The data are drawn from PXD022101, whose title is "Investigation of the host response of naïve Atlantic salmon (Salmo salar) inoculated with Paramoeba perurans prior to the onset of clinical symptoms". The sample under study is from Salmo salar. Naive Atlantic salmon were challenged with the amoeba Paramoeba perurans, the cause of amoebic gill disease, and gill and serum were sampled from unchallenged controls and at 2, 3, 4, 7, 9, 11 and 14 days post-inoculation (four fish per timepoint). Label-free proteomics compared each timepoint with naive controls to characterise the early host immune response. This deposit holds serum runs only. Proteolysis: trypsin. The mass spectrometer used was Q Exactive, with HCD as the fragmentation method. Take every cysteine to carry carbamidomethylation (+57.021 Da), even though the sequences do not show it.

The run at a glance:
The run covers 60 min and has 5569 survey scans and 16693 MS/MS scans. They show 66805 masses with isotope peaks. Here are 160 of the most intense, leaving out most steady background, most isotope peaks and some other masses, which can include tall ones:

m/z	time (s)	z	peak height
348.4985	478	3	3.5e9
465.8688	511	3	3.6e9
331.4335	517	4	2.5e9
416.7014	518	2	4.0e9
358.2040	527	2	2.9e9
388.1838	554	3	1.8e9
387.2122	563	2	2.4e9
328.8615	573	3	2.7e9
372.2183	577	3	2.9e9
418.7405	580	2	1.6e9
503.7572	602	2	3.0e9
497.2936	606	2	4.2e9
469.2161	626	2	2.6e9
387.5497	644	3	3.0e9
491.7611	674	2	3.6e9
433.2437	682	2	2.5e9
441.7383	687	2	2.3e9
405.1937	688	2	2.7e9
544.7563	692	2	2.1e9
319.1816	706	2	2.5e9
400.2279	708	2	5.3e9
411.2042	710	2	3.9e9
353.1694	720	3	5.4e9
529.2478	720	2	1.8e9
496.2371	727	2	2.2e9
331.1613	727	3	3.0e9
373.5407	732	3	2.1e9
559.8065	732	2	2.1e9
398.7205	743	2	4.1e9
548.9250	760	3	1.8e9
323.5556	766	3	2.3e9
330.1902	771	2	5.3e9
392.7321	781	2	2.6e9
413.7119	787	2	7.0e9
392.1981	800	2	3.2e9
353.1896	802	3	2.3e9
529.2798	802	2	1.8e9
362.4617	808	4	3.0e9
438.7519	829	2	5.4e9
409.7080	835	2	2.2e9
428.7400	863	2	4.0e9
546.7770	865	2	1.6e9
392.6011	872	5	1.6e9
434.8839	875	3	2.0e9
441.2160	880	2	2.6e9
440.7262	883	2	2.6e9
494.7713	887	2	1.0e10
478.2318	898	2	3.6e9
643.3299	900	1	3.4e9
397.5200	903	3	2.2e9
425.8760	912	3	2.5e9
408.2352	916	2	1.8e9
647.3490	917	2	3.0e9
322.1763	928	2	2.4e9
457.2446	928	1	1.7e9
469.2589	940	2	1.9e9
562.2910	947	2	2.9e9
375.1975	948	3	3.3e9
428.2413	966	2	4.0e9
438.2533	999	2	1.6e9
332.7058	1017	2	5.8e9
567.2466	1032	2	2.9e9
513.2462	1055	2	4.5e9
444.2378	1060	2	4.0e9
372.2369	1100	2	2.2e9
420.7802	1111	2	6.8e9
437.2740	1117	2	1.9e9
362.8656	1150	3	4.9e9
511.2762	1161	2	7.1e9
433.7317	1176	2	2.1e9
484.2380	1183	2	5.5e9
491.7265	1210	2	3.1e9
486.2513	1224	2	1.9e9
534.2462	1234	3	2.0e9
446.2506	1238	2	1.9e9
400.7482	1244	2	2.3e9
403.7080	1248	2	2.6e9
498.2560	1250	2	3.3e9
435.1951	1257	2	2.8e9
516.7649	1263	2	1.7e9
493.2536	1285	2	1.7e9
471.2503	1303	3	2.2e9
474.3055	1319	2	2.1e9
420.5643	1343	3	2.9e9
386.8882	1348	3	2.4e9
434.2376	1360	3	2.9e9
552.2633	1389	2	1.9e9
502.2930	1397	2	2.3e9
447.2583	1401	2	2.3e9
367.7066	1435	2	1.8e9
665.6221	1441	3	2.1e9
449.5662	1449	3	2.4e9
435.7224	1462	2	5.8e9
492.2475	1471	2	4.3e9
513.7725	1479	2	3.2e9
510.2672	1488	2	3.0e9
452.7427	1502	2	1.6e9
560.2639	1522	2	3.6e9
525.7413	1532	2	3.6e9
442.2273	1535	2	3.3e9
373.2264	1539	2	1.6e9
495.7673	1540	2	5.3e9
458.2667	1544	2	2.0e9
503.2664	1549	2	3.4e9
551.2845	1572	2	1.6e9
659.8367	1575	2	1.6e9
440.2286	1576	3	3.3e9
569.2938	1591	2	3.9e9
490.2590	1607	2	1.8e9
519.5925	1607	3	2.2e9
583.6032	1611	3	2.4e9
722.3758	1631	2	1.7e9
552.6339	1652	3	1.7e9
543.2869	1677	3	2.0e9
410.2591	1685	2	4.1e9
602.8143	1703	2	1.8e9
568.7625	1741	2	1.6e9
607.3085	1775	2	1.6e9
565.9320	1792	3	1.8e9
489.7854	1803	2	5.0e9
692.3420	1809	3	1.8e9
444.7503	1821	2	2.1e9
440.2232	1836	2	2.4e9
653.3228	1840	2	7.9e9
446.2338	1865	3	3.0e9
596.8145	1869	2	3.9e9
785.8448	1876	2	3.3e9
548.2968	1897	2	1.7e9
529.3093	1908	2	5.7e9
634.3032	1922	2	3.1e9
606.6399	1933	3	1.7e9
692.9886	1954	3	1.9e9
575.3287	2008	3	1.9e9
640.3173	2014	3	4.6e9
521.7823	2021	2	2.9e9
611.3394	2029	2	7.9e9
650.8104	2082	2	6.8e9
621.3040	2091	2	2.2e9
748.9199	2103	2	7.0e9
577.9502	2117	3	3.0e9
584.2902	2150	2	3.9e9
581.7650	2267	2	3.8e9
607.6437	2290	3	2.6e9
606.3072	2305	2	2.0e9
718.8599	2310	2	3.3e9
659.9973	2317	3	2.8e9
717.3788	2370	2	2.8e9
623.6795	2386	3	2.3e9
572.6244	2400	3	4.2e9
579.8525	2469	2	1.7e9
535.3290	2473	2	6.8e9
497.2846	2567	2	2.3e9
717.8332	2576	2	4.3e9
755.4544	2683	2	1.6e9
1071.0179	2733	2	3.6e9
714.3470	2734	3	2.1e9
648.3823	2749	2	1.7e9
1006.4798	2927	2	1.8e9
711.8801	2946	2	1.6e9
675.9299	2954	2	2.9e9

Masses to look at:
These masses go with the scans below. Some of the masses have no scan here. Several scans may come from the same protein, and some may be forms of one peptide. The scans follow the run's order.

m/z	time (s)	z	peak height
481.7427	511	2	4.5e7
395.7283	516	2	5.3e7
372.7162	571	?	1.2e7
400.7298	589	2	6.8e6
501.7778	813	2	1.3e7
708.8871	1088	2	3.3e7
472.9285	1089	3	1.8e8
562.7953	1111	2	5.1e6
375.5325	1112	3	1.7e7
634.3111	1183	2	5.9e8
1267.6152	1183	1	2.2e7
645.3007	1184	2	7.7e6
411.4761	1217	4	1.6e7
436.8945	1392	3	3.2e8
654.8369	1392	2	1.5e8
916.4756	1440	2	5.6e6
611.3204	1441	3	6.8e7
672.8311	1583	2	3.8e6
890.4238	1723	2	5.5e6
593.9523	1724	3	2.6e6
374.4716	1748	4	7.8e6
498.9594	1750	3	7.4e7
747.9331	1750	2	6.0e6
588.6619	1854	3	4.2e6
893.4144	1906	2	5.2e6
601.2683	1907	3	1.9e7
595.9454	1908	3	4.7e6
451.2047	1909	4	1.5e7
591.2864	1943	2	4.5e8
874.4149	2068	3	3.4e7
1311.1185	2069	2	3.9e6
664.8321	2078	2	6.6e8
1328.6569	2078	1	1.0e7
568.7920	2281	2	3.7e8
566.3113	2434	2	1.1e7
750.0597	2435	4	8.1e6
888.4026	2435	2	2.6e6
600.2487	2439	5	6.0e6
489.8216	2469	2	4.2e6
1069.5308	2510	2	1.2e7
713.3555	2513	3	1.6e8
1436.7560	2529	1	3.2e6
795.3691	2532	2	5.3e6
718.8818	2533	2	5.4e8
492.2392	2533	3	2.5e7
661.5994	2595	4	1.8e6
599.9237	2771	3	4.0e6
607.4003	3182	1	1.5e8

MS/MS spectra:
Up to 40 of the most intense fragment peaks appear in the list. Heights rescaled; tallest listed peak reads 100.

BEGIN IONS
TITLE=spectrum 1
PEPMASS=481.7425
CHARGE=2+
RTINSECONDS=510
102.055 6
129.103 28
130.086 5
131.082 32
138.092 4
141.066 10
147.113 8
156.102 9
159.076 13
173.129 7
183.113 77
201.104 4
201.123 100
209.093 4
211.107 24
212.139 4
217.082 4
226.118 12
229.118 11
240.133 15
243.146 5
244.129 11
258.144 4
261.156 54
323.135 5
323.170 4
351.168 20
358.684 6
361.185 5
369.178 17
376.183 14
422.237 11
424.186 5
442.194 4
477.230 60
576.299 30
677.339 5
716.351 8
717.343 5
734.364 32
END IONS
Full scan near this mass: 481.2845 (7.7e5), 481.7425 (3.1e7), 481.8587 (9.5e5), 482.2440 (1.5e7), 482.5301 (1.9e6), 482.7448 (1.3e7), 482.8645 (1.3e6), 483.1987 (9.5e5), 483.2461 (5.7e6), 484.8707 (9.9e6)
Fragment annotation: 147.113 y1 +K, 261.156 y2 +N, 376.183 y3 +D, 477.230 y4 +T, 576.299 y5 +V, 734.364 y7 +GT, 229.118 b2 +EV, 129.103 y1-H2O, 130.086 y1-NH3, 243.146 y2-H2O, 244.129 y2-NH3, 716.351 y7-H2O, 717.343 y7-NH3, 358.684 y7-H2O^2, 211.107 b2-H2O, 369.178 b4-H2O, 102.055 a1, 201.123 a2, 258.144 a3, 131.082 int. GT-CO, 141.066 int. GT-H2O, 159.076 int. GT, 217.082 int. TD
Best match: EVGTVTDNK (99%)

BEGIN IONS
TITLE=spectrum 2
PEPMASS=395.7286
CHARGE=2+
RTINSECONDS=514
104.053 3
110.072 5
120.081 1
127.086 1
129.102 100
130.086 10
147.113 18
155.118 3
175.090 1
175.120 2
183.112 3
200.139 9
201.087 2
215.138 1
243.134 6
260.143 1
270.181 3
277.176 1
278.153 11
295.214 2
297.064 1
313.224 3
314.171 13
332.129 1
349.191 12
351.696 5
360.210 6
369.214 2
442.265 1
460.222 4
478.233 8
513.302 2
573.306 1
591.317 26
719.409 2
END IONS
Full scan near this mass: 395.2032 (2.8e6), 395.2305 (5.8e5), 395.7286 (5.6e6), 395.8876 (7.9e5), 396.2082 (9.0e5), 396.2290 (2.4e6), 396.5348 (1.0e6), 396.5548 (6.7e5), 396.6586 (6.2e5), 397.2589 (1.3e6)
Fragment annotation: 147.113 y1 +K, 278.153 y2 +M, 349.191 y3 +A, 478.233 y4 +E, 591.317 y5 +I, 719.409 y6 +K, 360.210 y6^2, 200.139 b2 +AK, 313.224 b3 +I, 442.265 b4 +E, 513.302 b5 +A, 129.102 y1-H2O, 130.086 y1-NH3, 260.143 y2-H2O, 460.222 y4-H2O, 573.306 y5-H2O, 351.696 y6-NH3^2, 183.112 b2-NH3, 295.214 b3-H2O, 201.087 int. EA, 215.138 int. IE-CO, 243.134 int. IE, 314.171 int. IEA, 332.129 int. EAM, 104.053 immonium M
Best match: AKIEAMK (99%)

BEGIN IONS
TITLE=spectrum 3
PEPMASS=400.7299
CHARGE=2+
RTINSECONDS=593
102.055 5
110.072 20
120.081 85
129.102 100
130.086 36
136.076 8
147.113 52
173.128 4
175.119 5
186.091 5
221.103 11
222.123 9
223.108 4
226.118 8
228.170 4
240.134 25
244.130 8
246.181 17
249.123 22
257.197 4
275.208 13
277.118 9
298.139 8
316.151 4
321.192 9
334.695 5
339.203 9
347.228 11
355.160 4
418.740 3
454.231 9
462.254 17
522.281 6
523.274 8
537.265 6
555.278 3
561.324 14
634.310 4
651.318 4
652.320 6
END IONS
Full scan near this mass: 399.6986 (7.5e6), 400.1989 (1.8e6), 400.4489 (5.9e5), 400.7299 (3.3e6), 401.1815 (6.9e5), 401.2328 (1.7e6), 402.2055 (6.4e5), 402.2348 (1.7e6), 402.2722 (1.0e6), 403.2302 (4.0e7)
Fragment annotation: 147.113 y1 +K, 246.181 y2 +V, 347.228 y3 +T, 462.254 y4 +D, 561.324 y5 +V, 240.134 b2 +[Gln->pyro-Glu]-QK, 339.203 b3 +V, 454.231 b4 +D, 555.278 b5 +T, 129.102 y1-H2O, 130.086 y1-NH3, 228.170 y2-H2O, 222.123 b2-H2O, 223.108 b2-NH3, 321.192 b3-H2O, 537.265 b5-H2O, 298.139 int. VDT-H2O, 316.151 int. VDT
Best match: [Gln->pyro-Glu]-QKVDTVK (99%)

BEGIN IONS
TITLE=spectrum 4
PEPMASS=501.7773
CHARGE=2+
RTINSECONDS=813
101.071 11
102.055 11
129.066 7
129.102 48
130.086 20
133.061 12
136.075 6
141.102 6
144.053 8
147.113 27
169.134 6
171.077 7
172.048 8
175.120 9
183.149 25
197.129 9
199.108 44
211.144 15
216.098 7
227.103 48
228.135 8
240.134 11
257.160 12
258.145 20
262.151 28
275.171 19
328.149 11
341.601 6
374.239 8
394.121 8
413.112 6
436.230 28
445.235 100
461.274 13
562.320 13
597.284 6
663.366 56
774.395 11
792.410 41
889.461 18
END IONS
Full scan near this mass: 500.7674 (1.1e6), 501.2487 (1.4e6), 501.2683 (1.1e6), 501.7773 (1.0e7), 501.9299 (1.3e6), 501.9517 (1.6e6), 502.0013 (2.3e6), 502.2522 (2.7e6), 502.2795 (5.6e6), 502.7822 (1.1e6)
Fragment annotation: 147.113 y1 +K, 275.171 y2 +Q, 374.239 y3 +V, 461.274 y4 +S, 562.320 y5 +T, 663.366 y6 +T, 792.410 y7 +E, 889.461 y8 +P, 445.235 y8^2, 211.144 b2 +LP, 129.102 y1-H2O, 130.086 y1-NH3, 257.160 y2-H2O, 258.145 y2-NH3, 774.395 y7-H2O, 436.230 y8-H2O^2, 183.149 a2, 199.108 int. PE-CO, 227.103 int. PE, 228.135 int. VQ, 328.149 int. PET, 101.071 immonium Q, 102.055 immonium E
Best match: LPETTSVQK (99%)

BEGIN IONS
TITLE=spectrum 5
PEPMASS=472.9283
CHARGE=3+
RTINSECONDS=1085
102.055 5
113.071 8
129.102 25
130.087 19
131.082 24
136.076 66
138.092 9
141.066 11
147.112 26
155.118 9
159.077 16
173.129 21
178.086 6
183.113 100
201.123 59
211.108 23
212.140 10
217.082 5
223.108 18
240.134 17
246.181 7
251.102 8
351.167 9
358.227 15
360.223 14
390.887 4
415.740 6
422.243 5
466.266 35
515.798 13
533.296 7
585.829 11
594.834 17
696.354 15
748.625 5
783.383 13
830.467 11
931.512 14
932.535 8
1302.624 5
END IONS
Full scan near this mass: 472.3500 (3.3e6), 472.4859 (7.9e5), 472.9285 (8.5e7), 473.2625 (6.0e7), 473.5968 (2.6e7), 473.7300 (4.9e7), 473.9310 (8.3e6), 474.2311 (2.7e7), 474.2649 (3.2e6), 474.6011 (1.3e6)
Against scan 1, the neutral mass is about 454.29 Da heavier. Shared peaks include scan 1's y1. Moved by the same mass: scan 1's y3 to 830.467 (y7 here), y4 to 931.512 (y8 here).
Fragment annotation: 147.112 y1 +K, 246.181 y2 +V, 360.223 y3 +N, 358.227 y6^2 +NKI, 830.467 y7 +D, 415.740 y7^2, 931.512 y8 +T, 466.266 y8^2, 515.798 y9^2 +V, 594.834 y11^2 +GT, 129.102 y1-H2O, 130.087 y1-NH3, 585.829 y11-H2O^2, 211.108 b2-H2O, 102.055 a1, 201.123 a2
Best match: EVGTVTDNKINVK (99%)

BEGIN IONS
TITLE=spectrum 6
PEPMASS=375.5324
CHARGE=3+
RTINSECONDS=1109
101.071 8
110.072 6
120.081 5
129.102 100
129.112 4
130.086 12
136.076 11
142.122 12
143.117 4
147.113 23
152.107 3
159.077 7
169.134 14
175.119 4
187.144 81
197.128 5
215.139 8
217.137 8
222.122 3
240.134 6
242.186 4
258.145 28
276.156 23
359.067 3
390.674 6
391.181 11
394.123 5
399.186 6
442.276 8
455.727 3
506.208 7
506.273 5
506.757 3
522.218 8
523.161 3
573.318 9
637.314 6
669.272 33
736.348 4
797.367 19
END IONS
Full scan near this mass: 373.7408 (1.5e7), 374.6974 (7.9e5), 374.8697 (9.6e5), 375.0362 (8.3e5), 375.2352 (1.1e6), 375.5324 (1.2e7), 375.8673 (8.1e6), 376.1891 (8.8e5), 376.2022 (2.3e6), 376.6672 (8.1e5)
Fragment annotation: 147.113 y1 +K, 276.156 y2 +E, 391.181 y3 +D, 506.208 y4 +D, 669.272 y5 +Y, 797.367 y6 +K, 399.186 y6^2, 455.727 y7^2 +L, 215.139 b2 +IT, 129.102 y1-H2O, 130.086 y1-NH3, 258.145 y2-H2O, 390.674 y6-NH3^2, 197.128 b2-H2O, 187.144 a2, 242.186 int. LK, 394.123 int. YDD, 522.218 int. KYDD, 136.076 immonium Y
Best match: ITLKYDDEK (99%)

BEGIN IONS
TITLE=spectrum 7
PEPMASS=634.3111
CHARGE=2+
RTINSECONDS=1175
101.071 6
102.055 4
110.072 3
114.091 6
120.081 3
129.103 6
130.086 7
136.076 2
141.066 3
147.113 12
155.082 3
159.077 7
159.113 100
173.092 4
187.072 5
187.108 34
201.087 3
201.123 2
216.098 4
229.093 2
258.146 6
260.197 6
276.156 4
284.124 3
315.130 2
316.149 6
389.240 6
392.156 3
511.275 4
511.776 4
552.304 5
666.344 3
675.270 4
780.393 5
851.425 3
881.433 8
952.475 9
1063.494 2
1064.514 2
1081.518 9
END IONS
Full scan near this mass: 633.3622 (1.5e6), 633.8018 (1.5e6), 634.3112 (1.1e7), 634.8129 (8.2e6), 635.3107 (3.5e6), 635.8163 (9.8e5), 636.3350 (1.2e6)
Fragment annotation: 147.113 y1 +K, 276.156 y2 +E, 389.240 y3 +L, 552.304 y4 +Y, 666.344 y5 +N, 780.393 y6 +N, 881.433 y7 +T, 952.475 y8 +A, 1081.518 y9 +E, 187.108 b2 +SV, 316.149 b3 +E, 129.103 y1-H2O, 130.086 y1-NH3, 258.146 y2-H2O, 159.113 a2, 155.082 int. AT-H2O, 173.092 int. AT, 201.087 int. EA, 216.098 int. TN, 229.093 int. NN, 392.156 int. NNY, 102.055 immonium E, 136.076 immonium Y
Best match: SVEATNNYLEK (99%)

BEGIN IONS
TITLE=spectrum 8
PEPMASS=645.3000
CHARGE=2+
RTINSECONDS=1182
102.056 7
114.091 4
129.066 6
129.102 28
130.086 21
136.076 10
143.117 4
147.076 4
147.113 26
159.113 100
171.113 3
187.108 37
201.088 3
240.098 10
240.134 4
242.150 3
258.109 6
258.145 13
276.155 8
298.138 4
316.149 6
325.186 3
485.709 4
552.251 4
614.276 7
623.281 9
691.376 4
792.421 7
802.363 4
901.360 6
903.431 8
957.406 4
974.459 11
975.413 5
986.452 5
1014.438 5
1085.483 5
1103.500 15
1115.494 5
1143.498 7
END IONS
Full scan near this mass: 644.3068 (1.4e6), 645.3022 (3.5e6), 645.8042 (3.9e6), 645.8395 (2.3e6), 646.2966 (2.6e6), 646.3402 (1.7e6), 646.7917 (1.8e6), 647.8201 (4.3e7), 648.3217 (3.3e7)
Fragment annotation: none
Best match: unassigned

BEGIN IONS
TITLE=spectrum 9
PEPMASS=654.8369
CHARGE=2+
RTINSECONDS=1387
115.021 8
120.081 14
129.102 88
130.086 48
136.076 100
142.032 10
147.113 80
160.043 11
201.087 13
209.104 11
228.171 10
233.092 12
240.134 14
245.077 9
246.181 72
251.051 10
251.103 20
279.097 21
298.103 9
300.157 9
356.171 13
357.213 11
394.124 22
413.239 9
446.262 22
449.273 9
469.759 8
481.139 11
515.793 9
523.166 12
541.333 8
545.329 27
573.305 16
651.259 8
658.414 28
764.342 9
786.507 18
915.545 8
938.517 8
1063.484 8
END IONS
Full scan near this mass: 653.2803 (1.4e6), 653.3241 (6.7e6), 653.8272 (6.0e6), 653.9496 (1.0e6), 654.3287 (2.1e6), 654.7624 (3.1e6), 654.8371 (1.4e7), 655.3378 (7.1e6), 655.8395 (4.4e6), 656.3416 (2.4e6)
Fragment annotation: 147.113 y1 +K, 246.181 y2 +V, 446.262 y4 +AE, 545.329 y5 +V, 658.414 y6 +I, 786.507 y7 +K, 915.545 y8 +E, 515.793 y9^2 +D, 573.305 y10^2 +D, 279.097 b2 +YD, 394.124 b3 +D, 523.166 b4 +E, 651.259 b5 +K, 764.342 b6 +I, 1063.484 b9 +VAE, 129.102 y1-H2O, 130.086 y1-NH3, 228.171 y2-H2O, 357.213 y3-H2O, 449.273 y8-H2O^2, 251.103 a2, 201.087 int. AE, 245.077 int. DE, 300.157 int. VAE, 413.239 int. IVAE, 136.076 immonium Y
Best match: YDDEKIVAEVK (99%)

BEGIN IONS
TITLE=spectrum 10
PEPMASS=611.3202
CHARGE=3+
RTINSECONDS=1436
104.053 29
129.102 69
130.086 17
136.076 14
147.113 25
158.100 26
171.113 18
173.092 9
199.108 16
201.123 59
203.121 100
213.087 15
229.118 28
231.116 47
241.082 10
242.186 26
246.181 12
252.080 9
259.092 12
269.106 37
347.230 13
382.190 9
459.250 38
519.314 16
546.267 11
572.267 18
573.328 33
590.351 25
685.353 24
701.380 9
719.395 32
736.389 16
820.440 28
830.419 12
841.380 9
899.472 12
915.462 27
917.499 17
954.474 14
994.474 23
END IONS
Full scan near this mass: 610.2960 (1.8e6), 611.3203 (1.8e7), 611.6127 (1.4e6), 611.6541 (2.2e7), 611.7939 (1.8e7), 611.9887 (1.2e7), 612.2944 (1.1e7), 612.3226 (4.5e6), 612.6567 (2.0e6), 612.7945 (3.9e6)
Fragment annotation: 147.113 y1 +K, 246.181 y2 +V, 347.230 y3 +T, 519.314 y5 +TA, 590.351 y6 +A, 719.395 y7 +E, 820.440 y8 +T, 917.499 y9 +P, 459.250 y9^2, 231.116 b2 +MV, 915.462 b9, 129.102 y1-H2O, 130.086 y1-NH3, 201.123 y4-NH3^2, 573.328 y6-NH3, 701.380 y7-H2O, 203.121 a2, 171.113 int. PT-CO, 173.092 int. AT, 199.108 int. PT, 213.087 int. DP, 242.186 int. LK, 104.053 immonium M
Best match: MVLKAEGADPTEATATVK (99%)

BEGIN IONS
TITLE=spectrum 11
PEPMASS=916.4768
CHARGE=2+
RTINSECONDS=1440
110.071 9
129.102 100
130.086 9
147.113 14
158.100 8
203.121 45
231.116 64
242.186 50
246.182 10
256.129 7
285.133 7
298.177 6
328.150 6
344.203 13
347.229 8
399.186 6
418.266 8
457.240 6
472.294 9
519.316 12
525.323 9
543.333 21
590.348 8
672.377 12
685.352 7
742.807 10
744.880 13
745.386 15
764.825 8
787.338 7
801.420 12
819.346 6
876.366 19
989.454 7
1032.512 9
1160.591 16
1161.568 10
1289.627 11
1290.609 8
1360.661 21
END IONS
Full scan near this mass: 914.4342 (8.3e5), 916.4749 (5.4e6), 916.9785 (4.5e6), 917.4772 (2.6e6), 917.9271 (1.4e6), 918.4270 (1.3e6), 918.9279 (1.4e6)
The same neutral mass as scan 10, in a different charge state and at about the same time. Recurring here: that scan's b2, y1, y2, y3, y5 and y6.
Fragment annotation: 147.113 y1 +K, 246.182 y2 +V, 347.229 y3 +T, 418.266 y4 +A, 519.316 y5 +T, 590.348 y6 +A, 1032.512 y10, 1160.591 y12 +GA, 1289.627 y13 +E, 1360.661 y14 +A, 744.880 y15^2 +K, 801.420 y16^2 +L, 231.116 b2 +MV, 344.203 b3 +L, 472.294 b4 +K, 543.333 b5 +A, 672.377 b6 +E, 129.102 y1-H2O, 130.086 y1-NH3, 525.323 b5-H2O, 203.121 a2, 242.186 int. LK, 328.150 int. PTE, 399.186 int. PTEA, 745.386 y15^2 iso1
Best match: MVLKAEGADPTEATATVK (99%)

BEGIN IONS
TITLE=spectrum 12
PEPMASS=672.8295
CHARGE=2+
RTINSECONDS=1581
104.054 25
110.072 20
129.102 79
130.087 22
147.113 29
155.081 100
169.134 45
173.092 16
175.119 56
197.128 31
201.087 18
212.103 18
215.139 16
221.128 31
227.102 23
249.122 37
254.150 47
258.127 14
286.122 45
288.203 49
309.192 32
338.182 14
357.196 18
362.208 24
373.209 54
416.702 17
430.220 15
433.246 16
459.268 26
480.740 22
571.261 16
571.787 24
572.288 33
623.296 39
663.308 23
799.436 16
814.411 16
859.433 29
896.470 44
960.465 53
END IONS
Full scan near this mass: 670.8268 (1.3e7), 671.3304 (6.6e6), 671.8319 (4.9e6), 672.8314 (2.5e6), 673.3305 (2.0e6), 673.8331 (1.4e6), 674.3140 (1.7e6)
Fragment annotation: 147.113 y1 +K, 373.209 y3 +PE, 960.465 y8, 480.740 y8^2, 623.296 y11^2 +PGM, 197.128 b2 +VP, 254.150 b3 +G, 129.102 y1-H2O, 130.087 y1-NH3, 896.470 y8-CH4SO, 169.134 a2, 286.122 int. PGM, 104.054 immonium M
Best match: VPGMPEM[Oxidation]TLPEK (99%)

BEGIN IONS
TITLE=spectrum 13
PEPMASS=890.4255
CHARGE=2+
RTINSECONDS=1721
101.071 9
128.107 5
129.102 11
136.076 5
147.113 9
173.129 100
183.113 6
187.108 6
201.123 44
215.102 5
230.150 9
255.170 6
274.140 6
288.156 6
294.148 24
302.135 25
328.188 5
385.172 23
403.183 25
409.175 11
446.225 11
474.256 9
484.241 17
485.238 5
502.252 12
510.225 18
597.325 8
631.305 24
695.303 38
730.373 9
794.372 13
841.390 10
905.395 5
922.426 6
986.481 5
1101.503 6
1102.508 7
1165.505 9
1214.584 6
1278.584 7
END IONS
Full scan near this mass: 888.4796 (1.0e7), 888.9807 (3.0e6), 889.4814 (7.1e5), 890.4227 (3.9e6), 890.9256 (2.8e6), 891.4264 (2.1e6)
Fragment annotation: 147.113 y1 +K, 294.148 y2 +M[Oxidation], 409.175 y3 +D, 510.225 y4 +T, 695.303 y6 +GQ, 794.372 y7 +V, 922.426 y8 +Q, 1165.505 y10 +DQ, 201.123 b2 +TV, 288.156 b3 +S, 403.183 b4 +D, 502.252 b5 +V, 986.481 b9, 129.102 y1-H2O, 230.150 y2-CH4SO, 446.225 y4-CH4SO, 631.305 y6-CH4SO, 730.373 y7-CH4SO, 905.395 y8-NH3, 183.113 b2-H2O, 385.172 b4-H2O, 484.241 b5-H2O, 597.325 b6-H2O, 841.390 b8-NH3, 173.129 a2, 474.256 a5, 187.108 int. VS, 215.102 int. DV, 302.135 int. VSD, 328.188 int. DVL, 485.238 int. LDQQ, 101.071 immonium Q
Best match: TVSDVLDQQVGQTDM[Oxidation]K (99%)

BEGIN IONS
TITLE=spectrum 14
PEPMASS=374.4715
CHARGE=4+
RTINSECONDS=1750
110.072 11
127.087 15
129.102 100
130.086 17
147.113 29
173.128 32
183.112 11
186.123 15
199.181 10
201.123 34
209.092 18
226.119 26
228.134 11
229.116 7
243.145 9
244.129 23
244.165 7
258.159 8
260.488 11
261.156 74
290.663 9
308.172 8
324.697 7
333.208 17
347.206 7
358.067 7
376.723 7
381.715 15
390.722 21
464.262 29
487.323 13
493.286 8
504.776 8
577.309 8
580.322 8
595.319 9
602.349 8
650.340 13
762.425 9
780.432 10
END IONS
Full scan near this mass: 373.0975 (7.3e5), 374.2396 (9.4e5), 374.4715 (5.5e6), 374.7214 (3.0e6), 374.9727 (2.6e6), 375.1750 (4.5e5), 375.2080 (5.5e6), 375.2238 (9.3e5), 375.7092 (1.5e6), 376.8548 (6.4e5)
Fragment annotation: 147.113 y1 +K, 261.156 y2 +N, 487.323 y4 +LI, 244.165 y4^2, 602.349 y5 +D, 186.123 b2 +GK, 243.145 b3 +G, 493.286 b5 +IH, 580.322 b6 +S, 290.663 b6^2, 347.206 b7^2 +I, 780.432 b8 +S, 390.722 b8^2, 504.776 b10^2 +ID, 129.102 y1-H2O, 130.086 y1-NH3, 244.129 y2-NH3, 226.119 b3-NH3, 762.425 b8-H2O, 381.715 b8-H2O^2, 173.128 int. SI-CO, 183.112 int. SI-H2O, 201.123 int. SI, 228.134 int. IN, 229.116 int. ID, 308.172 int. GIH, 110.072 immonium H
Best match: GKGIHSISIDLINK (99%)

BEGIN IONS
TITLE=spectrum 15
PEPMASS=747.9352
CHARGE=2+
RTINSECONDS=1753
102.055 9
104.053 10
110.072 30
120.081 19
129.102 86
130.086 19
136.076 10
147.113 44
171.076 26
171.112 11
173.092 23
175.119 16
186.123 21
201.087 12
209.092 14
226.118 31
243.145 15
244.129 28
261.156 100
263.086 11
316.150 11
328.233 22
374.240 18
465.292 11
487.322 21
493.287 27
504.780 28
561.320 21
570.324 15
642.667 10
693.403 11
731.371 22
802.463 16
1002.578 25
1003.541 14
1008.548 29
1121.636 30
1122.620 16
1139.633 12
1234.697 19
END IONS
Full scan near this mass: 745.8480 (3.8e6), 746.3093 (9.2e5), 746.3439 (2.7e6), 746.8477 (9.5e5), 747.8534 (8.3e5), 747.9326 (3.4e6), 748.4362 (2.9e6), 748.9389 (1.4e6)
Same neutral mass as scan 14, in a different charge state and at about the same time. The peaks in common include scan 14's b2, b3, b5, b10^2, y1, y2 and y4.
Fragment annotation: 147.113 y1 +K, 261.156 y2 +N, 374.240 y3 +I, 487.322 y4 +L, 802.463 y7 +SID, 1002.578 y9 +SI, 1139.633 y10 +H, 570.324 y10^2, 186.123 b2 +GK, 243.145 b3 +G, 493.287 b5 +IH, 693.403 b7 +SI, 1008.548 b10 +SID, 504.780 b10^2, 1121.636 b11 +L, 561.320 b11^2, 1234.697 b12 +I, 129.102 y1-H2O, 130.086 y1-NH3, 244.129 y2-NH3, 1122.620 y10-NH3, 226.118 b3-NH3, 465.292 a5, 171.112 int. GI, 316.150 int. SID, 110.072 immonium H
Best match: GKGIHSISIDLINK (99%)

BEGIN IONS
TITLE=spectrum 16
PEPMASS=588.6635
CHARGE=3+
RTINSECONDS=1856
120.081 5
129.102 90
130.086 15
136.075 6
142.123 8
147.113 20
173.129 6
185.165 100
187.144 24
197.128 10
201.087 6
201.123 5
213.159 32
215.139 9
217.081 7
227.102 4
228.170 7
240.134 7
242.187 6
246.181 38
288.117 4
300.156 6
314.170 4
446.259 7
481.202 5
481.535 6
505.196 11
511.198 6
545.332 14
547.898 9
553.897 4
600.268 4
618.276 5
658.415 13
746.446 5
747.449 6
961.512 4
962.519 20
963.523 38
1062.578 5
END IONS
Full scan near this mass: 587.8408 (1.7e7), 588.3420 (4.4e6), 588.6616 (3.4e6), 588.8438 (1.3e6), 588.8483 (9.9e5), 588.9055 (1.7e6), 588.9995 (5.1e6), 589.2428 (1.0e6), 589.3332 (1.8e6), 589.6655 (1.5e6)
Against scan 9, the neutral mass is about 455.31 Da heavier. Recurring here: that scan's y1, y2, y4, y5 and y6.
Fragment annotation: 147.113 y1 +K, 246.181 y2 +V, 446.259 y4 +AE, 545.332 y5 +V, 658.415 y6 +I, 215.139 b2 +IT, 129.102 y1-H2O, 130.086 y1-NH3, 228.170 y2-H2O, 197.128 b2-H2O, 187.144 a2, 300.156 int. VAE, 136.075 immonium Y
Best match: ITLKYDDEKIVAEVK (90%)

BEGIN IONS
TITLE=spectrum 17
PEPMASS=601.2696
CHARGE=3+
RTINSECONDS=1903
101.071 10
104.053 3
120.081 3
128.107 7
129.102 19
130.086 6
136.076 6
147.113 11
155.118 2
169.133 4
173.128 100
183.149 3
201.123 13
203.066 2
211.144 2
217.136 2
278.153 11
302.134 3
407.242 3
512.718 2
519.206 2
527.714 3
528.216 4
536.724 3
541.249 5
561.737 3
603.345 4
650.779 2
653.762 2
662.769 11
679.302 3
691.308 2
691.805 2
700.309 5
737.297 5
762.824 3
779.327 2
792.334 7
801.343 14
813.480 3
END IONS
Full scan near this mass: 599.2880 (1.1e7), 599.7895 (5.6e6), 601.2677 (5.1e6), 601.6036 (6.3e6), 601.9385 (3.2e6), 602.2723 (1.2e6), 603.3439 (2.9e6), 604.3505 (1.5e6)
Fragment annotation: 147.113 y1 +K, 278.153 y2 +M, 679.302 y6, 650.779 y11^2, 700.309 y12^2 +V, 801.343 y14^2 +SD, 201.123 b2 +TV, 129.102 y1-H2O, 130.086 y1-NH3, 691.308 y12-H2O^2, 691.805 y12-NH3^2, 792.334 y14-H2O^2, 173.128 a2, 203.066 int. SD, 302.134 int. VSD, 101.071 immonium Q, 104.053 immonium M
Best match: TVSDVLDQQVGQTDMK with a calcium ion in place of two protons (+37.947 Da); the site is not settled (40%); or none of these (60%)

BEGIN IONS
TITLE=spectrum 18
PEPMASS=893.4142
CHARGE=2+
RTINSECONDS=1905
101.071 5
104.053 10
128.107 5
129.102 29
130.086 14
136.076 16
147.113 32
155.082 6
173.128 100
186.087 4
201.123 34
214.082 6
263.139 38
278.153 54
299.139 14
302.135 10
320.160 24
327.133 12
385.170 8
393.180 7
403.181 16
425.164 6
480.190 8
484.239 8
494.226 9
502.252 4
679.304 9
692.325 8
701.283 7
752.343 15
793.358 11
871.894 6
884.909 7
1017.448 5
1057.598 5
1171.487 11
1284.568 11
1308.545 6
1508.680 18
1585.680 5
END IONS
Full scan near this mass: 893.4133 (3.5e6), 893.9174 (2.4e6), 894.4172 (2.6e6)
Compared with scan 13, the neutral mass is about 5.98 Da heavier. Recurring here: that scan's b2, b4, b5 and y1. Shifted by that mass: scan 13's y10 to 1171.487.
Fragment annotation: 147.113 y1 +K, 278.153 y2 +M, 393.180 y3 +D, 494.226 y4 +T, 679.304 y6 +GQ, 1171.487 y10, 692.325 y12^2 +VL, 793.358 y14^2 +SD, 201.123 b2 +TV, 403.181 b4 +SD, 502.252 b5 +V, 752.343 b7 +LD[Cation:Na], 1508.680 b14, 129.102 y1-H2O, 130.086 y1-NH3, 385.170 b4-H2O, 484.239 b5-H2O, 173.128 a2, 884.909 precursor-NH3^2, 186.087 int. GQ, 302.135 int. VSD, 101.071 immonium Q, 104.053 immonium M
Best match: TVSDVLDQQVGQTDMK with a sodium ion in place of a proton (+21.982 Da) (unlocalised) (90%)

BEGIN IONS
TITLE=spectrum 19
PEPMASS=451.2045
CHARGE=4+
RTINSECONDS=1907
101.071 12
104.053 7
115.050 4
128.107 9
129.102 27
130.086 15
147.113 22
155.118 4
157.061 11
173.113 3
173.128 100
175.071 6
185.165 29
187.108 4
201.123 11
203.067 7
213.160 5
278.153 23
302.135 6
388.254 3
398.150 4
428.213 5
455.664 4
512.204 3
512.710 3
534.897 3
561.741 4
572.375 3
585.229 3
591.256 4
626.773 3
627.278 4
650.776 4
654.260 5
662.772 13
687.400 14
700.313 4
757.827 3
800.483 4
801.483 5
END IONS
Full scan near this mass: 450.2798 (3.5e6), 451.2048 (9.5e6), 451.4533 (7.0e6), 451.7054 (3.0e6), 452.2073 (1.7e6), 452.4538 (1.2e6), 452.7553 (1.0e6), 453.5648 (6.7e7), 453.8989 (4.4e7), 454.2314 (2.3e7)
Fragment annotation: 147.113 y1 +K, 278.153 y2 +M, 650.776 y11^2, 700.313 y12^2 +V, 757.827 y13^2 +D, 201.123 b2 +TV, 129.102 y1-H2O, 130.086 y1-NH3, 585.229 y10-H2O^2, 173.128 a2, 175.071 int. SD-CO, 185.165 int. VL-CO, 187.108 int. VS, 203.067 int. SD, 213.160 int. VL, 302.135 int. VSD, 101.071 immonium Q, 104.053 immonium M
Best match: TVSDVLDQQVGQTDMK with a calcium ion in place of two protons (+37.947 Da) (unlocalised) (40%); or none of these (60%)

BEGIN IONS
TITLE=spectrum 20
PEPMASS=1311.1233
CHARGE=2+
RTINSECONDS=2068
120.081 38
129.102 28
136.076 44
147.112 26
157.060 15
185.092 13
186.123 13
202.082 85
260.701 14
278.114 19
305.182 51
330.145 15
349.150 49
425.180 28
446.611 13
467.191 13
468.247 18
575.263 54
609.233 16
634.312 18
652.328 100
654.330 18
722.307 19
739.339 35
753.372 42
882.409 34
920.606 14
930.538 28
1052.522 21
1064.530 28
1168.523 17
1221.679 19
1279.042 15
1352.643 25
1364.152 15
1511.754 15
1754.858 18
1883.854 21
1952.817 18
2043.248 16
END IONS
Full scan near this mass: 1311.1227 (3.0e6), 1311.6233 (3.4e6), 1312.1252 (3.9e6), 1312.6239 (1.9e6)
Fragment annotation: 147.112 y1 +K, 305.182 y3 +SA, 468.247 y4 +Y, 652.328 y6 +PS, 753.372 y7 +T, 882.409 y8 +E, 1052.522 y10 +AV, 202.082 b2 +SN, 349.150 b3 +F, 739.339 b6 +YNL, 129.102 y1-H2O, 634.312 y6-H2O, 609.233 b5-NH3, 722.307 b6-NH3, 185.092 int. PS, 186.123 int. GK, 278.114 int. YN, 425.180 int. NFY, 120.081 immonium F, 136.076 immonium Y
Best match: SNFYNLEGSVSAGKDAVETPSYSAK (90%)

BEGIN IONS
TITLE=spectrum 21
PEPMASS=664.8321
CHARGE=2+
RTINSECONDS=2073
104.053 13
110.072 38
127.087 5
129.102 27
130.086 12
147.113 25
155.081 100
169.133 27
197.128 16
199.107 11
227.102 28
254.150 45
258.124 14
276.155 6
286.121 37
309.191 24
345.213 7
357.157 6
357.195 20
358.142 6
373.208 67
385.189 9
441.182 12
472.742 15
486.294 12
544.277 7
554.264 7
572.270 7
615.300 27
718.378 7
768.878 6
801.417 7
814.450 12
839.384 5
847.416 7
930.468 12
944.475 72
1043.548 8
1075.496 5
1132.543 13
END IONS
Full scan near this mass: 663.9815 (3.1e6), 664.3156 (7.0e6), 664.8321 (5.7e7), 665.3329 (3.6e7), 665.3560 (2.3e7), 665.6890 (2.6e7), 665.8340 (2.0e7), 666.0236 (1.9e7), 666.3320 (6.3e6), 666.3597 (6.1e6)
Against scan 12, this peptide measures about 15.99 Da lighter. Recurring here: that scan's b2, b3, y1 and y3. Shifted by that mass, divided by the ion's charge: scan 12's y8 to 944.475, y8^2 to 472.742, y11^2 to 615.300.
Fragment annotation: 147.113 y1 +K, 276.155 y2 +E, 373.208 y3 +P, 486.294 y4 +L, 718.378 y6 +MT, 847.416 y7 +E, 944.475 y8 +P, 472.742 y8^2, 1132.543 y10 +GM, 615.300 y11^2 +P, 197.128 b2 +VP, 254.150 b3 +G, 385.189 b4 +M, 129.102 y1-H2O, 130.086 y1-NH3, 169.133 a2, 357.195 a4, 127.087 int. PG-CO, 155.081 int. PG, 199.107 int. PE-CO, 227.102 int. PE, 286.121 int. PGM, 358.142 int. MPE, 572.270 int. PEMTL, 104.053 immonium M
Best match: VPGMPEMTLPEK (99%)
Likely co-fragmented peptide: RPIAFTDEIHPVCLPTK, charge 3, m/z 665.36; its peaks: 345.213 y3, 814.450 y7, 930.468 b8, 1043.548 b9

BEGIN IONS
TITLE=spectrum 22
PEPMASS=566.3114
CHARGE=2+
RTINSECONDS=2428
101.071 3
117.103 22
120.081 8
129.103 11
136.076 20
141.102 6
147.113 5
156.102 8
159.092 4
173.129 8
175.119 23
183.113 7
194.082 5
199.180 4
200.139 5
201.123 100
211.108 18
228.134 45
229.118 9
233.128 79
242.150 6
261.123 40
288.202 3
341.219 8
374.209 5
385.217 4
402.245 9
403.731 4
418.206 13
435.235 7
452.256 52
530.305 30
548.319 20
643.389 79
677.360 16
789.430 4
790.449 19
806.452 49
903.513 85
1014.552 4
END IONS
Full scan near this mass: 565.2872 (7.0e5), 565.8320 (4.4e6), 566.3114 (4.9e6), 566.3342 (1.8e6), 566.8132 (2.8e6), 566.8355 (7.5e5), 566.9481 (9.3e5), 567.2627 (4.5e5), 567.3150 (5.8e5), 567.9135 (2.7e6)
Fragment annotation: 175.119 y1 +R, 288.202 y2 +L, 402.245 y3 +N, 530.305 y4 +Q, 643.389 y5 +L, 806.452 y6 +Y, 403.731 y6^2, 903.513 y7 +P, 452.256 y7^2, 229.118 b2 +DI, 385.217 y3-NH3, 789.430 y6-NH3, 211.108 b2-H2O, 201.123 a2, 200.139 int. NL-CO, 228.134 int. NL, 233.128 int. PY-CO, 242.150 int. LQ, 261.123 int. PY, 374.209 int. IPY, 101.071 immonium Q, 136.076 immonium Y
Best match: DIPYLQNLR (99%)

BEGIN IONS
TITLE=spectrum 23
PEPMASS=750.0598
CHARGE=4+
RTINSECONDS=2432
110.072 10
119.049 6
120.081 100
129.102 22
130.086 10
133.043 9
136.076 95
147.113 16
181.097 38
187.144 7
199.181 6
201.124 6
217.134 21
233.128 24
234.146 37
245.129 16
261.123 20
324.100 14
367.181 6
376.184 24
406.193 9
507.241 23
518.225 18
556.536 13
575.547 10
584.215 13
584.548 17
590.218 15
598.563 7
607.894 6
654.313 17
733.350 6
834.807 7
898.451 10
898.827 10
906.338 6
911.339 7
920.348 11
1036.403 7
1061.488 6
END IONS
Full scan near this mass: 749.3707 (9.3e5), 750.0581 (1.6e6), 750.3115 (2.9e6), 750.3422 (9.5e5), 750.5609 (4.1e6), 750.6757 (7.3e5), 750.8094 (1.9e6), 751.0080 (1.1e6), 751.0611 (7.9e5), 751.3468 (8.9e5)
Fragment annotation: 147.113 y1 +K, 234.146 y2 +S, 406.193 y4 +GD, 507.241 y5 +T, 654.313 y6 +F, 376.184 y7^2 +P, 1061.488 y9 +YF, 324.100 b2 +YC, 920.348 b16^2, 129.102 y1-H2O, 130.086 y1-NH3, 733.350 y7-H2O, 367.181 y7-H2O^2, 911.339 b16-H2O^2, 217.134 int. FP-CO, 233.128 int. PY-CO, 245.129 int. FP, 261.123 int. PY, 518.225 int. PFTGD, 110.072 immonium H, 120.081 immonium F, 133.043 immonium C(cam), 136.076 immonium Y
Best match: YCTTLQYSDASSHDTAPYFPFTGDSK plus a calcium ion in place of two protons (+37.947 Da), site not determined (40%); or none of these (60%)

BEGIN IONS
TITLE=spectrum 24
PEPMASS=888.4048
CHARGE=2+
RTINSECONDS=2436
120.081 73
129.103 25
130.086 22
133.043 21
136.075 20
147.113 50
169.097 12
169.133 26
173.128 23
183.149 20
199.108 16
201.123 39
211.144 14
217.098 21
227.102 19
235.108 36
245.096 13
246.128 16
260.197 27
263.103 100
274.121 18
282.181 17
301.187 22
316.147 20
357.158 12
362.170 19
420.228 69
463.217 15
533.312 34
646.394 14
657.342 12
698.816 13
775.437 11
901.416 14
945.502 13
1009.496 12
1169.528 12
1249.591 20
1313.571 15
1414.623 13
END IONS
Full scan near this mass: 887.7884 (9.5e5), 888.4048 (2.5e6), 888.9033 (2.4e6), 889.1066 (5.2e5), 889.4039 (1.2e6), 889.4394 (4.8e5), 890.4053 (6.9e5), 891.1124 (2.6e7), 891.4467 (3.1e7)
Fragment annotation: 147.113 y1 +K, 260.197 y2 +I, 420.228 y3 +C, 533.312 y4 +L, 646.394 y5 +L, 775.437 y6 +E, 1009.496 y8 +SM[Oxidation], 1169.528 y9 +C, 1313.571 y11 +GS, 1414.623 y12 +T, 263.103 b2 +FD, 362.170 b3 +V, 463.217 b4 +T, 129.103 y1-H2O, 130.086 y1-NH3, 945.502 y8-CH4SO, 1249.591 y11-CH4SO, 698.816 y12-H2O^2, 245.096 b2-H2O, 235.108 a2, 173.128 int. VT-CO, 201.123 int. VT, 246.128 int. LC-CO, 274.121 int. LC, 316.147 int. DVT, 120.081 immonium F, 133.043 immonium C(cam)
Best match: FDVTGSCSM[Oxidation]ELLCIK (99%)

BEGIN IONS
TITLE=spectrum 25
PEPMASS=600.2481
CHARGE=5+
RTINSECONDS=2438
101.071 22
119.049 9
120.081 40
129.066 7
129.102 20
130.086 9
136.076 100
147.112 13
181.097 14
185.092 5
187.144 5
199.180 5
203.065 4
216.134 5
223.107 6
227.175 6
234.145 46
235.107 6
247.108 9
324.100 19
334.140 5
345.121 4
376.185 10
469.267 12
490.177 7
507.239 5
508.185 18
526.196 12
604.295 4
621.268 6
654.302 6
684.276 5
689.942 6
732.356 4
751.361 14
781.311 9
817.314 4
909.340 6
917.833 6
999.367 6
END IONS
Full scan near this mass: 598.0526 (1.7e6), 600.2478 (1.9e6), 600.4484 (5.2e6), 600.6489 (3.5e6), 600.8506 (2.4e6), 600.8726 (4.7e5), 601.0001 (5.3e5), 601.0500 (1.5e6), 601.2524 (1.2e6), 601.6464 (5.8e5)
Fragment annotation: 147.112 y1 +K, 234.145 y2 +S, 507.239 y5 +TGD, 654.302 y6 +F, 751.361 y7 +P, 376.185 y7^2, 689.942 y19^3, 324.100 b2 +YC, 526.196 b4 +TT, 129.102 y1-H2O, 130.086 y1-NH3, 216.134 y2-H2O, 508.185 b4-H2O, 621.268 b5-H2O, 203.065 int. DS, 101.071 immonium Q, 120.081 immonium F, 136.076 immonium Y
Best match: YCTTLQYSDASSHDTAPYFPFTGDSK with a calcium ion in place of two protons (+37.947 Da); the site is not settled (40%); or none of these (60%)

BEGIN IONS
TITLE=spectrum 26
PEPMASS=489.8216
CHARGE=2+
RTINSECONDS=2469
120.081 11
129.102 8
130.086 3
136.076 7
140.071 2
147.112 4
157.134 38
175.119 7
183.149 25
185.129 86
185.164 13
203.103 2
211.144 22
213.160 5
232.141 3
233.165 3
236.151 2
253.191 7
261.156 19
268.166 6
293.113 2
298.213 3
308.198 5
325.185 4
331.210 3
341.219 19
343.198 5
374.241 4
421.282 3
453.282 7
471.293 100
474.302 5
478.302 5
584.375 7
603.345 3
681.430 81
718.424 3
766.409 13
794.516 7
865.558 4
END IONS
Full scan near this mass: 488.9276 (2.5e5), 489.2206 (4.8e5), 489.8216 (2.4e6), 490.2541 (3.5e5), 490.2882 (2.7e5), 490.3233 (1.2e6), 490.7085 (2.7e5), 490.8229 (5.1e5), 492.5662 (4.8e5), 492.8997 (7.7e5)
Fragment annotation: 147.112 y1 +K, 261.156 y3 +GG, 374.241 y4 +L, 471.293 y5 +P, 236.151 y5^2, 584.375 y6 +L, 681.430 y7 +P, 341.219 y7^2, 794.516 y8 +I, 865.558 y9 +A, 185.129 b2 +IA, 298.213 b3 +I, 129.102 y1-H2O, 130.086 y1-NH3, 157.134 a2, 183.149 int. IP-CO, 211.144 int. IP, 268.166 int. PLG, 308.198 int. PLP, 325.185 int. PLGG, 421.282 int. IPLP, 478.302 int. PLPLG
Best match: IAIPLPLGGK (99%)

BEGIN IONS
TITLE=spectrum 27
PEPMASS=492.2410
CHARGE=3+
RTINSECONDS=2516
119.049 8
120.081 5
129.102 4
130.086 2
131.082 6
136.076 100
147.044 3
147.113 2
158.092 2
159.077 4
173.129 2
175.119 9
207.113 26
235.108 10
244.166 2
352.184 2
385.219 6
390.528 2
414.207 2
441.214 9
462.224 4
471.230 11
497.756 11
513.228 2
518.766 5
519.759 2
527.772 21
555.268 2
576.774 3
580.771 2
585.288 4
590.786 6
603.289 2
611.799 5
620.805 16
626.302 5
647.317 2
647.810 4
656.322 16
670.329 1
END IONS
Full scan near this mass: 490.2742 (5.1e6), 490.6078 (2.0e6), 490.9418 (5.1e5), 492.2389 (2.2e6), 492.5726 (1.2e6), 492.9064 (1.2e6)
Fragment annotation: none
Best match: unidentified

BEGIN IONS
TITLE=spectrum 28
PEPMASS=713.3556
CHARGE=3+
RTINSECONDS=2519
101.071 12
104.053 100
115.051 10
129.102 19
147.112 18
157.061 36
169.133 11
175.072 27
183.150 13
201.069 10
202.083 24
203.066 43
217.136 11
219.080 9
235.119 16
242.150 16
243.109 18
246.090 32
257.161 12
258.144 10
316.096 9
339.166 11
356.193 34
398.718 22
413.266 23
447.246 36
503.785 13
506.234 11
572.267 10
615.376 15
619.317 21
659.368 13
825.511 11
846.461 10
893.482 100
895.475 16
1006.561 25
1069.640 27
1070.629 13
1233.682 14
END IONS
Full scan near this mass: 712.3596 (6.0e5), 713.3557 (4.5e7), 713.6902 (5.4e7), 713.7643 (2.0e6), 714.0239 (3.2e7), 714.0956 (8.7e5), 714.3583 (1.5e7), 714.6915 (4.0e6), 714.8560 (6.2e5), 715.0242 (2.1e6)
Fragment annotation: 147.112 y1 +K, 659.368 y6, 398.718 y7^2 +H, 893.482 y8 +P, 447.246 y8^2, 1006.561 y9 +L, 503.785 y9^2, 1233.682 y11 +NI, 203.066 b2 +SD, 129.102 y1-H2O, 257.161 y2-H2O, 258.144 y2-NH3, 316.096 b3-H2O, 175.072 a2, 202.083 int. NS, 235.119 int. PH, 242.150 int. IQ, 243.109 int. QN, 246.090 int. MN, 356.193 int. IQN, 506.234 int. PHAEA, 619.317 int. PHAEAI, 101.071 immonium Q, 104.053 immonium M
Best match: SDMNSEIQNILPHAEAIQK (90%)

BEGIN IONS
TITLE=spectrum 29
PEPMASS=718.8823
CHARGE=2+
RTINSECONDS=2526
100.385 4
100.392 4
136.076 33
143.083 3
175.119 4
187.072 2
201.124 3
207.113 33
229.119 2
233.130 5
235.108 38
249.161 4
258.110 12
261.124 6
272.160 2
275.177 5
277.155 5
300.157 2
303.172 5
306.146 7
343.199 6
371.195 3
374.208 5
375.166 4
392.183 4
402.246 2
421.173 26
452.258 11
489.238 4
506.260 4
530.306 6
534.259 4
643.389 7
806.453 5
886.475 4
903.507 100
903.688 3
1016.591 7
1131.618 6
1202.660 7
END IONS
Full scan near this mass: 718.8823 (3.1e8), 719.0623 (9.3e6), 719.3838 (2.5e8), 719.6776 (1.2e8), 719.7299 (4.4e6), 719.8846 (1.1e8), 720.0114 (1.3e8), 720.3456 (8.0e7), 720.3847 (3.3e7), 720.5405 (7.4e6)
Relative to scan 22, the neutral mass is about 305.14 Da heavier. Shared peaks include scan 22's y1, y3, y4, y5, y6, y7 and y7^2. Shifted by that mass: scan 22's b2 to 534.259 (b5 here).
Fragment annotation: 175.119 y1 +R, 402.246 y3 +NL, 530.306 y4 +Q, 643.389 y5 +L, 806.453 y6 +Y, 903.507 y7 +P, 452.258 y7^2, 1016.591 y8 +I, 1131.618 y9 +D, 1202.660 y10 +A, 235.108 b2 +YA, 306.146 b3 +A, 421.173 b4 +D, 534.259 b5 +I, 886.475 y7-NH3, 207.113 a2, 506.260 a5, 143.083 int. AA, 187.072 int. AD, 201.124 int. DI-CO, 229.119 int. DI, 233.130 int. PY-CO, 249.161 int. YL-CO, 258.110 int. AAD, 261.124 int. PY, 277.155 int. YL, 300.157 int. ADI, 371.195 int. AADI, 374.208 int. IPY, 489.238 int. DIPY, 136.076 immonium Y
Best match: YAADIPYLQNLR (99%)

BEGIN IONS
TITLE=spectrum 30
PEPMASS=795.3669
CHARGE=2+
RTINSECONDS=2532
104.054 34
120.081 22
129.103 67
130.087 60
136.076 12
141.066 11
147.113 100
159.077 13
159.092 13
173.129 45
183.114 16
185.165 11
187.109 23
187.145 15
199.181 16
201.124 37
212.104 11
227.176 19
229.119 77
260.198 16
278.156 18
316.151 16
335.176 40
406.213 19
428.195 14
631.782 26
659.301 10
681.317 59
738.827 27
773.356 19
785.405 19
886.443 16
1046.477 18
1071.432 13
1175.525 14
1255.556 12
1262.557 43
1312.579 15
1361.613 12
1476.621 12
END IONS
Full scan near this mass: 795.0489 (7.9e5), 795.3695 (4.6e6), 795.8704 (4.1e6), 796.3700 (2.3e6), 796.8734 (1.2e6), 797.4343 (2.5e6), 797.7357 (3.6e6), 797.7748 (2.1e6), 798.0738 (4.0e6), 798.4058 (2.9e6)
Fragment annotation: none
Best match: unassigned

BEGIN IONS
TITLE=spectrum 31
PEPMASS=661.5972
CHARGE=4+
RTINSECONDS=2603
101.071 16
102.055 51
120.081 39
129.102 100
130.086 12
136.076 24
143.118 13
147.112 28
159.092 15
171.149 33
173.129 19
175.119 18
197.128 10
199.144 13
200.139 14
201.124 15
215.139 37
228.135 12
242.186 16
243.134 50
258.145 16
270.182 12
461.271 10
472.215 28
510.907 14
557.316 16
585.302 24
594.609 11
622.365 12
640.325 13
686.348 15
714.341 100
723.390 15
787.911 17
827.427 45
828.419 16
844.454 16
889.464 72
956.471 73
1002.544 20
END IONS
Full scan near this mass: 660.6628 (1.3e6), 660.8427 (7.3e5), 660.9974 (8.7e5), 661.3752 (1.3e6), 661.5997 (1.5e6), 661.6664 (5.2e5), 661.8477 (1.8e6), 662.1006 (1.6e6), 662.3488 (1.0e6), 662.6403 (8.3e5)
Compared with scan 4, this peptide measures about 1640.82 Da heavier. Shared peaks include that scan's y1, y4 and y8.
Fragment annotation: 147.112 y1 +K, 461.271 y4 +SVQ, 889.464 y8, 1002.544 y9 +L, 622.365 y11^2 +IK, 723.390 y13^2 +SD, 787.911 y14^2 +E, 844.454 y15^2 +L, 472.215 b4, 585.302 b5 +L, 714.341 b6 +E, 827.427 b7 +L, 956.471 b8 +E, 129.102 y1-H2O, 130.086 y1-NH3, 258.145 y2-NH3, 557.316 y10-NH3^2, 686.348 a6, 200.139 int. VQ-CO, 215.139 int. EL-CO, 228.135 int. VQ, 242.186 int. IK, 243.134 int. EL, 101.071 immonium Q, 102.055 immonium E
Best match: RGEELELELESDIKLPETTSVQK (99%)

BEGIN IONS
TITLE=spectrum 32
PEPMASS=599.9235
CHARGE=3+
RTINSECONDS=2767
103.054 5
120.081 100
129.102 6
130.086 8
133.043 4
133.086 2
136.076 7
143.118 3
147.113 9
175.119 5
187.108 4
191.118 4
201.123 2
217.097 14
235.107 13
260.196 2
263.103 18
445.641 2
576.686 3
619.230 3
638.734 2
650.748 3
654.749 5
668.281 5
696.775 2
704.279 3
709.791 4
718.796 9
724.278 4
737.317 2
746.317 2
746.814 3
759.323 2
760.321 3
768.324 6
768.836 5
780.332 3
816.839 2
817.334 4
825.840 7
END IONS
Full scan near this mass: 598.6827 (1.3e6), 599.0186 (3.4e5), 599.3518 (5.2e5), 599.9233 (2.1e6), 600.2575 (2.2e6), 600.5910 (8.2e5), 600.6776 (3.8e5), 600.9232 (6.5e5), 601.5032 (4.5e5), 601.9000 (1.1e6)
Fragment annotation: 147.113 y1 +K, 260.196 y2 +I, 668.281 y11^2, 718.796 y12^2 +T, 768.324 y13^2 +V, 825.840 y14^2 +D, 263.103 b2 +FD, 129.102 y1-H2O, 130.086 y1-NH3, 709.791 y12-H2O^2, 759.323 y13-H2O^2, 816.839 y14-H2O^2, 817.334 y14-NH3^2, 235.107 a2, 201.123 int. VT, 120.081 immonium F, 133.043 immonium C(cam)
Best match: FDVTGSCSMELLCIK plus a calcium ion in place of two protons (+37.947 Da), site not determined (40%); or none of these (60%)

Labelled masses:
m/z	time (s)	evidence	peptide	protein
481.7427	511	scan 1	EVGTVTDNK	apobb.1
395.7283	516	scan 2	AKIEAMK	apobb.1
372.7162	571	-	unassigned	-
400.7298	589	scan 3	[Gln->pyro-Glu]-QKVDTVK	apobb.1
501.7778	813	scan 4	LPETTSVQK	apobb.1
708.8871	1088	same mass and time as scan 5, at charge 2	EVGTVTDNKINVK	apobb.1
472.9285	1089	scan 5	EVGTVTDNKINVK	apobb.1
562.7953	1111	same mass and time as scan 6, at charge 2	ITLKYDDEK	apobb.1
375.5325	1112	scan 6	ITLKYDDEK	apobb.1
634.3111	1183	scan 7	SVEATNNYLEK	apobb.1
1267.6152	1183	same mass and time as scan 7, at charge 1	SVEATNNYLEK	apobb.1
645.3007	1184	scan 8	unassigned	-
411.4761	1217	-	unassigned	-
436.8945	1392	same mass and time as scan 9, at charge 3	YDDEKIVAEVK	apobb.1
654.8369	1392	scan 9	YDDEKIVAEVK	apobb.1
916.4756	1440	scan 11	MVLKAEGADPTEATATVK	apobb.1
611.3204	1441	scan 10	MVLKAEGADPTEATATVK	apobb.1
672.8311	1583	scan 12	VPGMPEM[Oxidation]TLPEK	apobb.1
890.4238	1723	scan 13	TVSDVLDQQVGQTDM[Oxidation]K	apobb.1
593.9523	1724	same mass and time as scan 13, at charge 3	TVSDVLDQQVGQTDM[Oxidation]K	apobb.1
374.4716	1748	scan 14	GKGIHSISIDLINK	apobb.1
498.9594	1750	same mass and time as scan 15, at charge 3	GKGIHSISIDLINK	apobb.1
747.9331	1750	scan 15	GKGIHSISIDLINK	apobb.1
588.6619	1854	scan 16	ITLKYDDEKIVAEVK	apobb.1
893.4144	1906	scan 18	TVSDVLDQQVGQTDMK, carrying a sodium ion in place of a proton (+21.982 Da) at an undetermined site	apobb.1
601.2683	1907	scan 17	TVSDVLDQQVGQTDMK + a calcium ion in place of two protons (+37.947 Da) (site open) (only a guess)	apobb.1, if the peptide is right
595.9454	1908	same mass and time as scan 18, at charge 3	TVSDVLDQQVGQTDMK plus a sodium ion in place of a proton (+21.982 Da), site not determined	apobb.1
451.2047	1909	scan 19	TVSDVLDQQVGQTDMK with a calcium ion in place of two protons (+37.947 Da) (unlocalised) (only a guess)	apobb.1, if the peptide is right
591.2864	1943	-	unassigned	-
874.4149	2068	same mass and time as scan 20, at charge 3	SNFYNLEGSVSAGKDAVETPSYSAK	apobb.1
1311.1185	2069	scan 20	SNFYNLEGSVSAGKDAVETPSYSAK	apobb.1
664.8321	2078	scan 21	VPGMPEMTLPEK	apobb.1
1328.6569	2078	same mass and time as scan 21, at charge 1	VPGMPEMTLPEK	apobb.1
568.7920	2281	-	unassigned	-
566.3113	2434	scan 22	DIPYLQNLR	apobb.1
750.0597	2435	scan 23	YCTTLQYSDASSHDTAPYFPFTGDSK plus a calcium ion in place of two protons (+37.947 Da), site not determined (only a guess)	apobb.1, if the peptide is right
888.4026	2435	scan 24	FDVTGSCSM[Oxidation]ELLCIK	apobb.1
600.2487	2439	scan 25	YCTTLQYSDASSHDTAPYFPFTGDSK with a calcium ion in place of two protons (+37.947 Da) (unlocalised) (only a guess)	apobb.1, if the peptide is right
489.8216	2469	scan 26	IAIPLPLGGK	apobb.1
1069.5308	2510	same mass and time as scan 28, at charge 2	SDMNSEIQNILPHAEAIQK	apobb.1
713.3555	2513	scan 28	SDMNSEIQNILPHAEAIQK	apobb.1
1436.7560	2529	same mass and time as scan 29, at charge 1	YAADIPYLQNLR	apobb.1
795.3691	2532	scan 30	unassigned	-
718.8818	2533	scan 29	YAADIPYLQNLR	apobb.1
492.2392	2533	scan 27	unassigned	-
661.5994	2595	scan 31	RGEELELELESDIKLPETTSVQK	apobb.1
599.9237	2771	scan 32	FDVTGSCSMELLCIK and a calcium ion in place of two protons (+37.947 Da), position not fixed by the fragments (only a guess)	apobb.1, if the peptide is right
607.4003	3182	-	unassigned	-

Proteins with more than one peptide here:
- Scans 1, 2, 3, 4, 5, 6, 7, 9, 10, 11, 12, 13, 14, 15, 16, 18, 20, 21, 22, 24, 26, 28, 29 and 31: 20 peptides of Apolipoprotein B-100 isoform X1 (apobb.1, A0A1S3M8X5). These scans cover residues 1005-1029, 1063-1076, 1087-1093, 1118-1190, 1198-1232, 1252-1261, 1320-1359 and 1395-1407 of its 3630 residues. Scans 17, 19, 23, 25 and 32 may belong here too.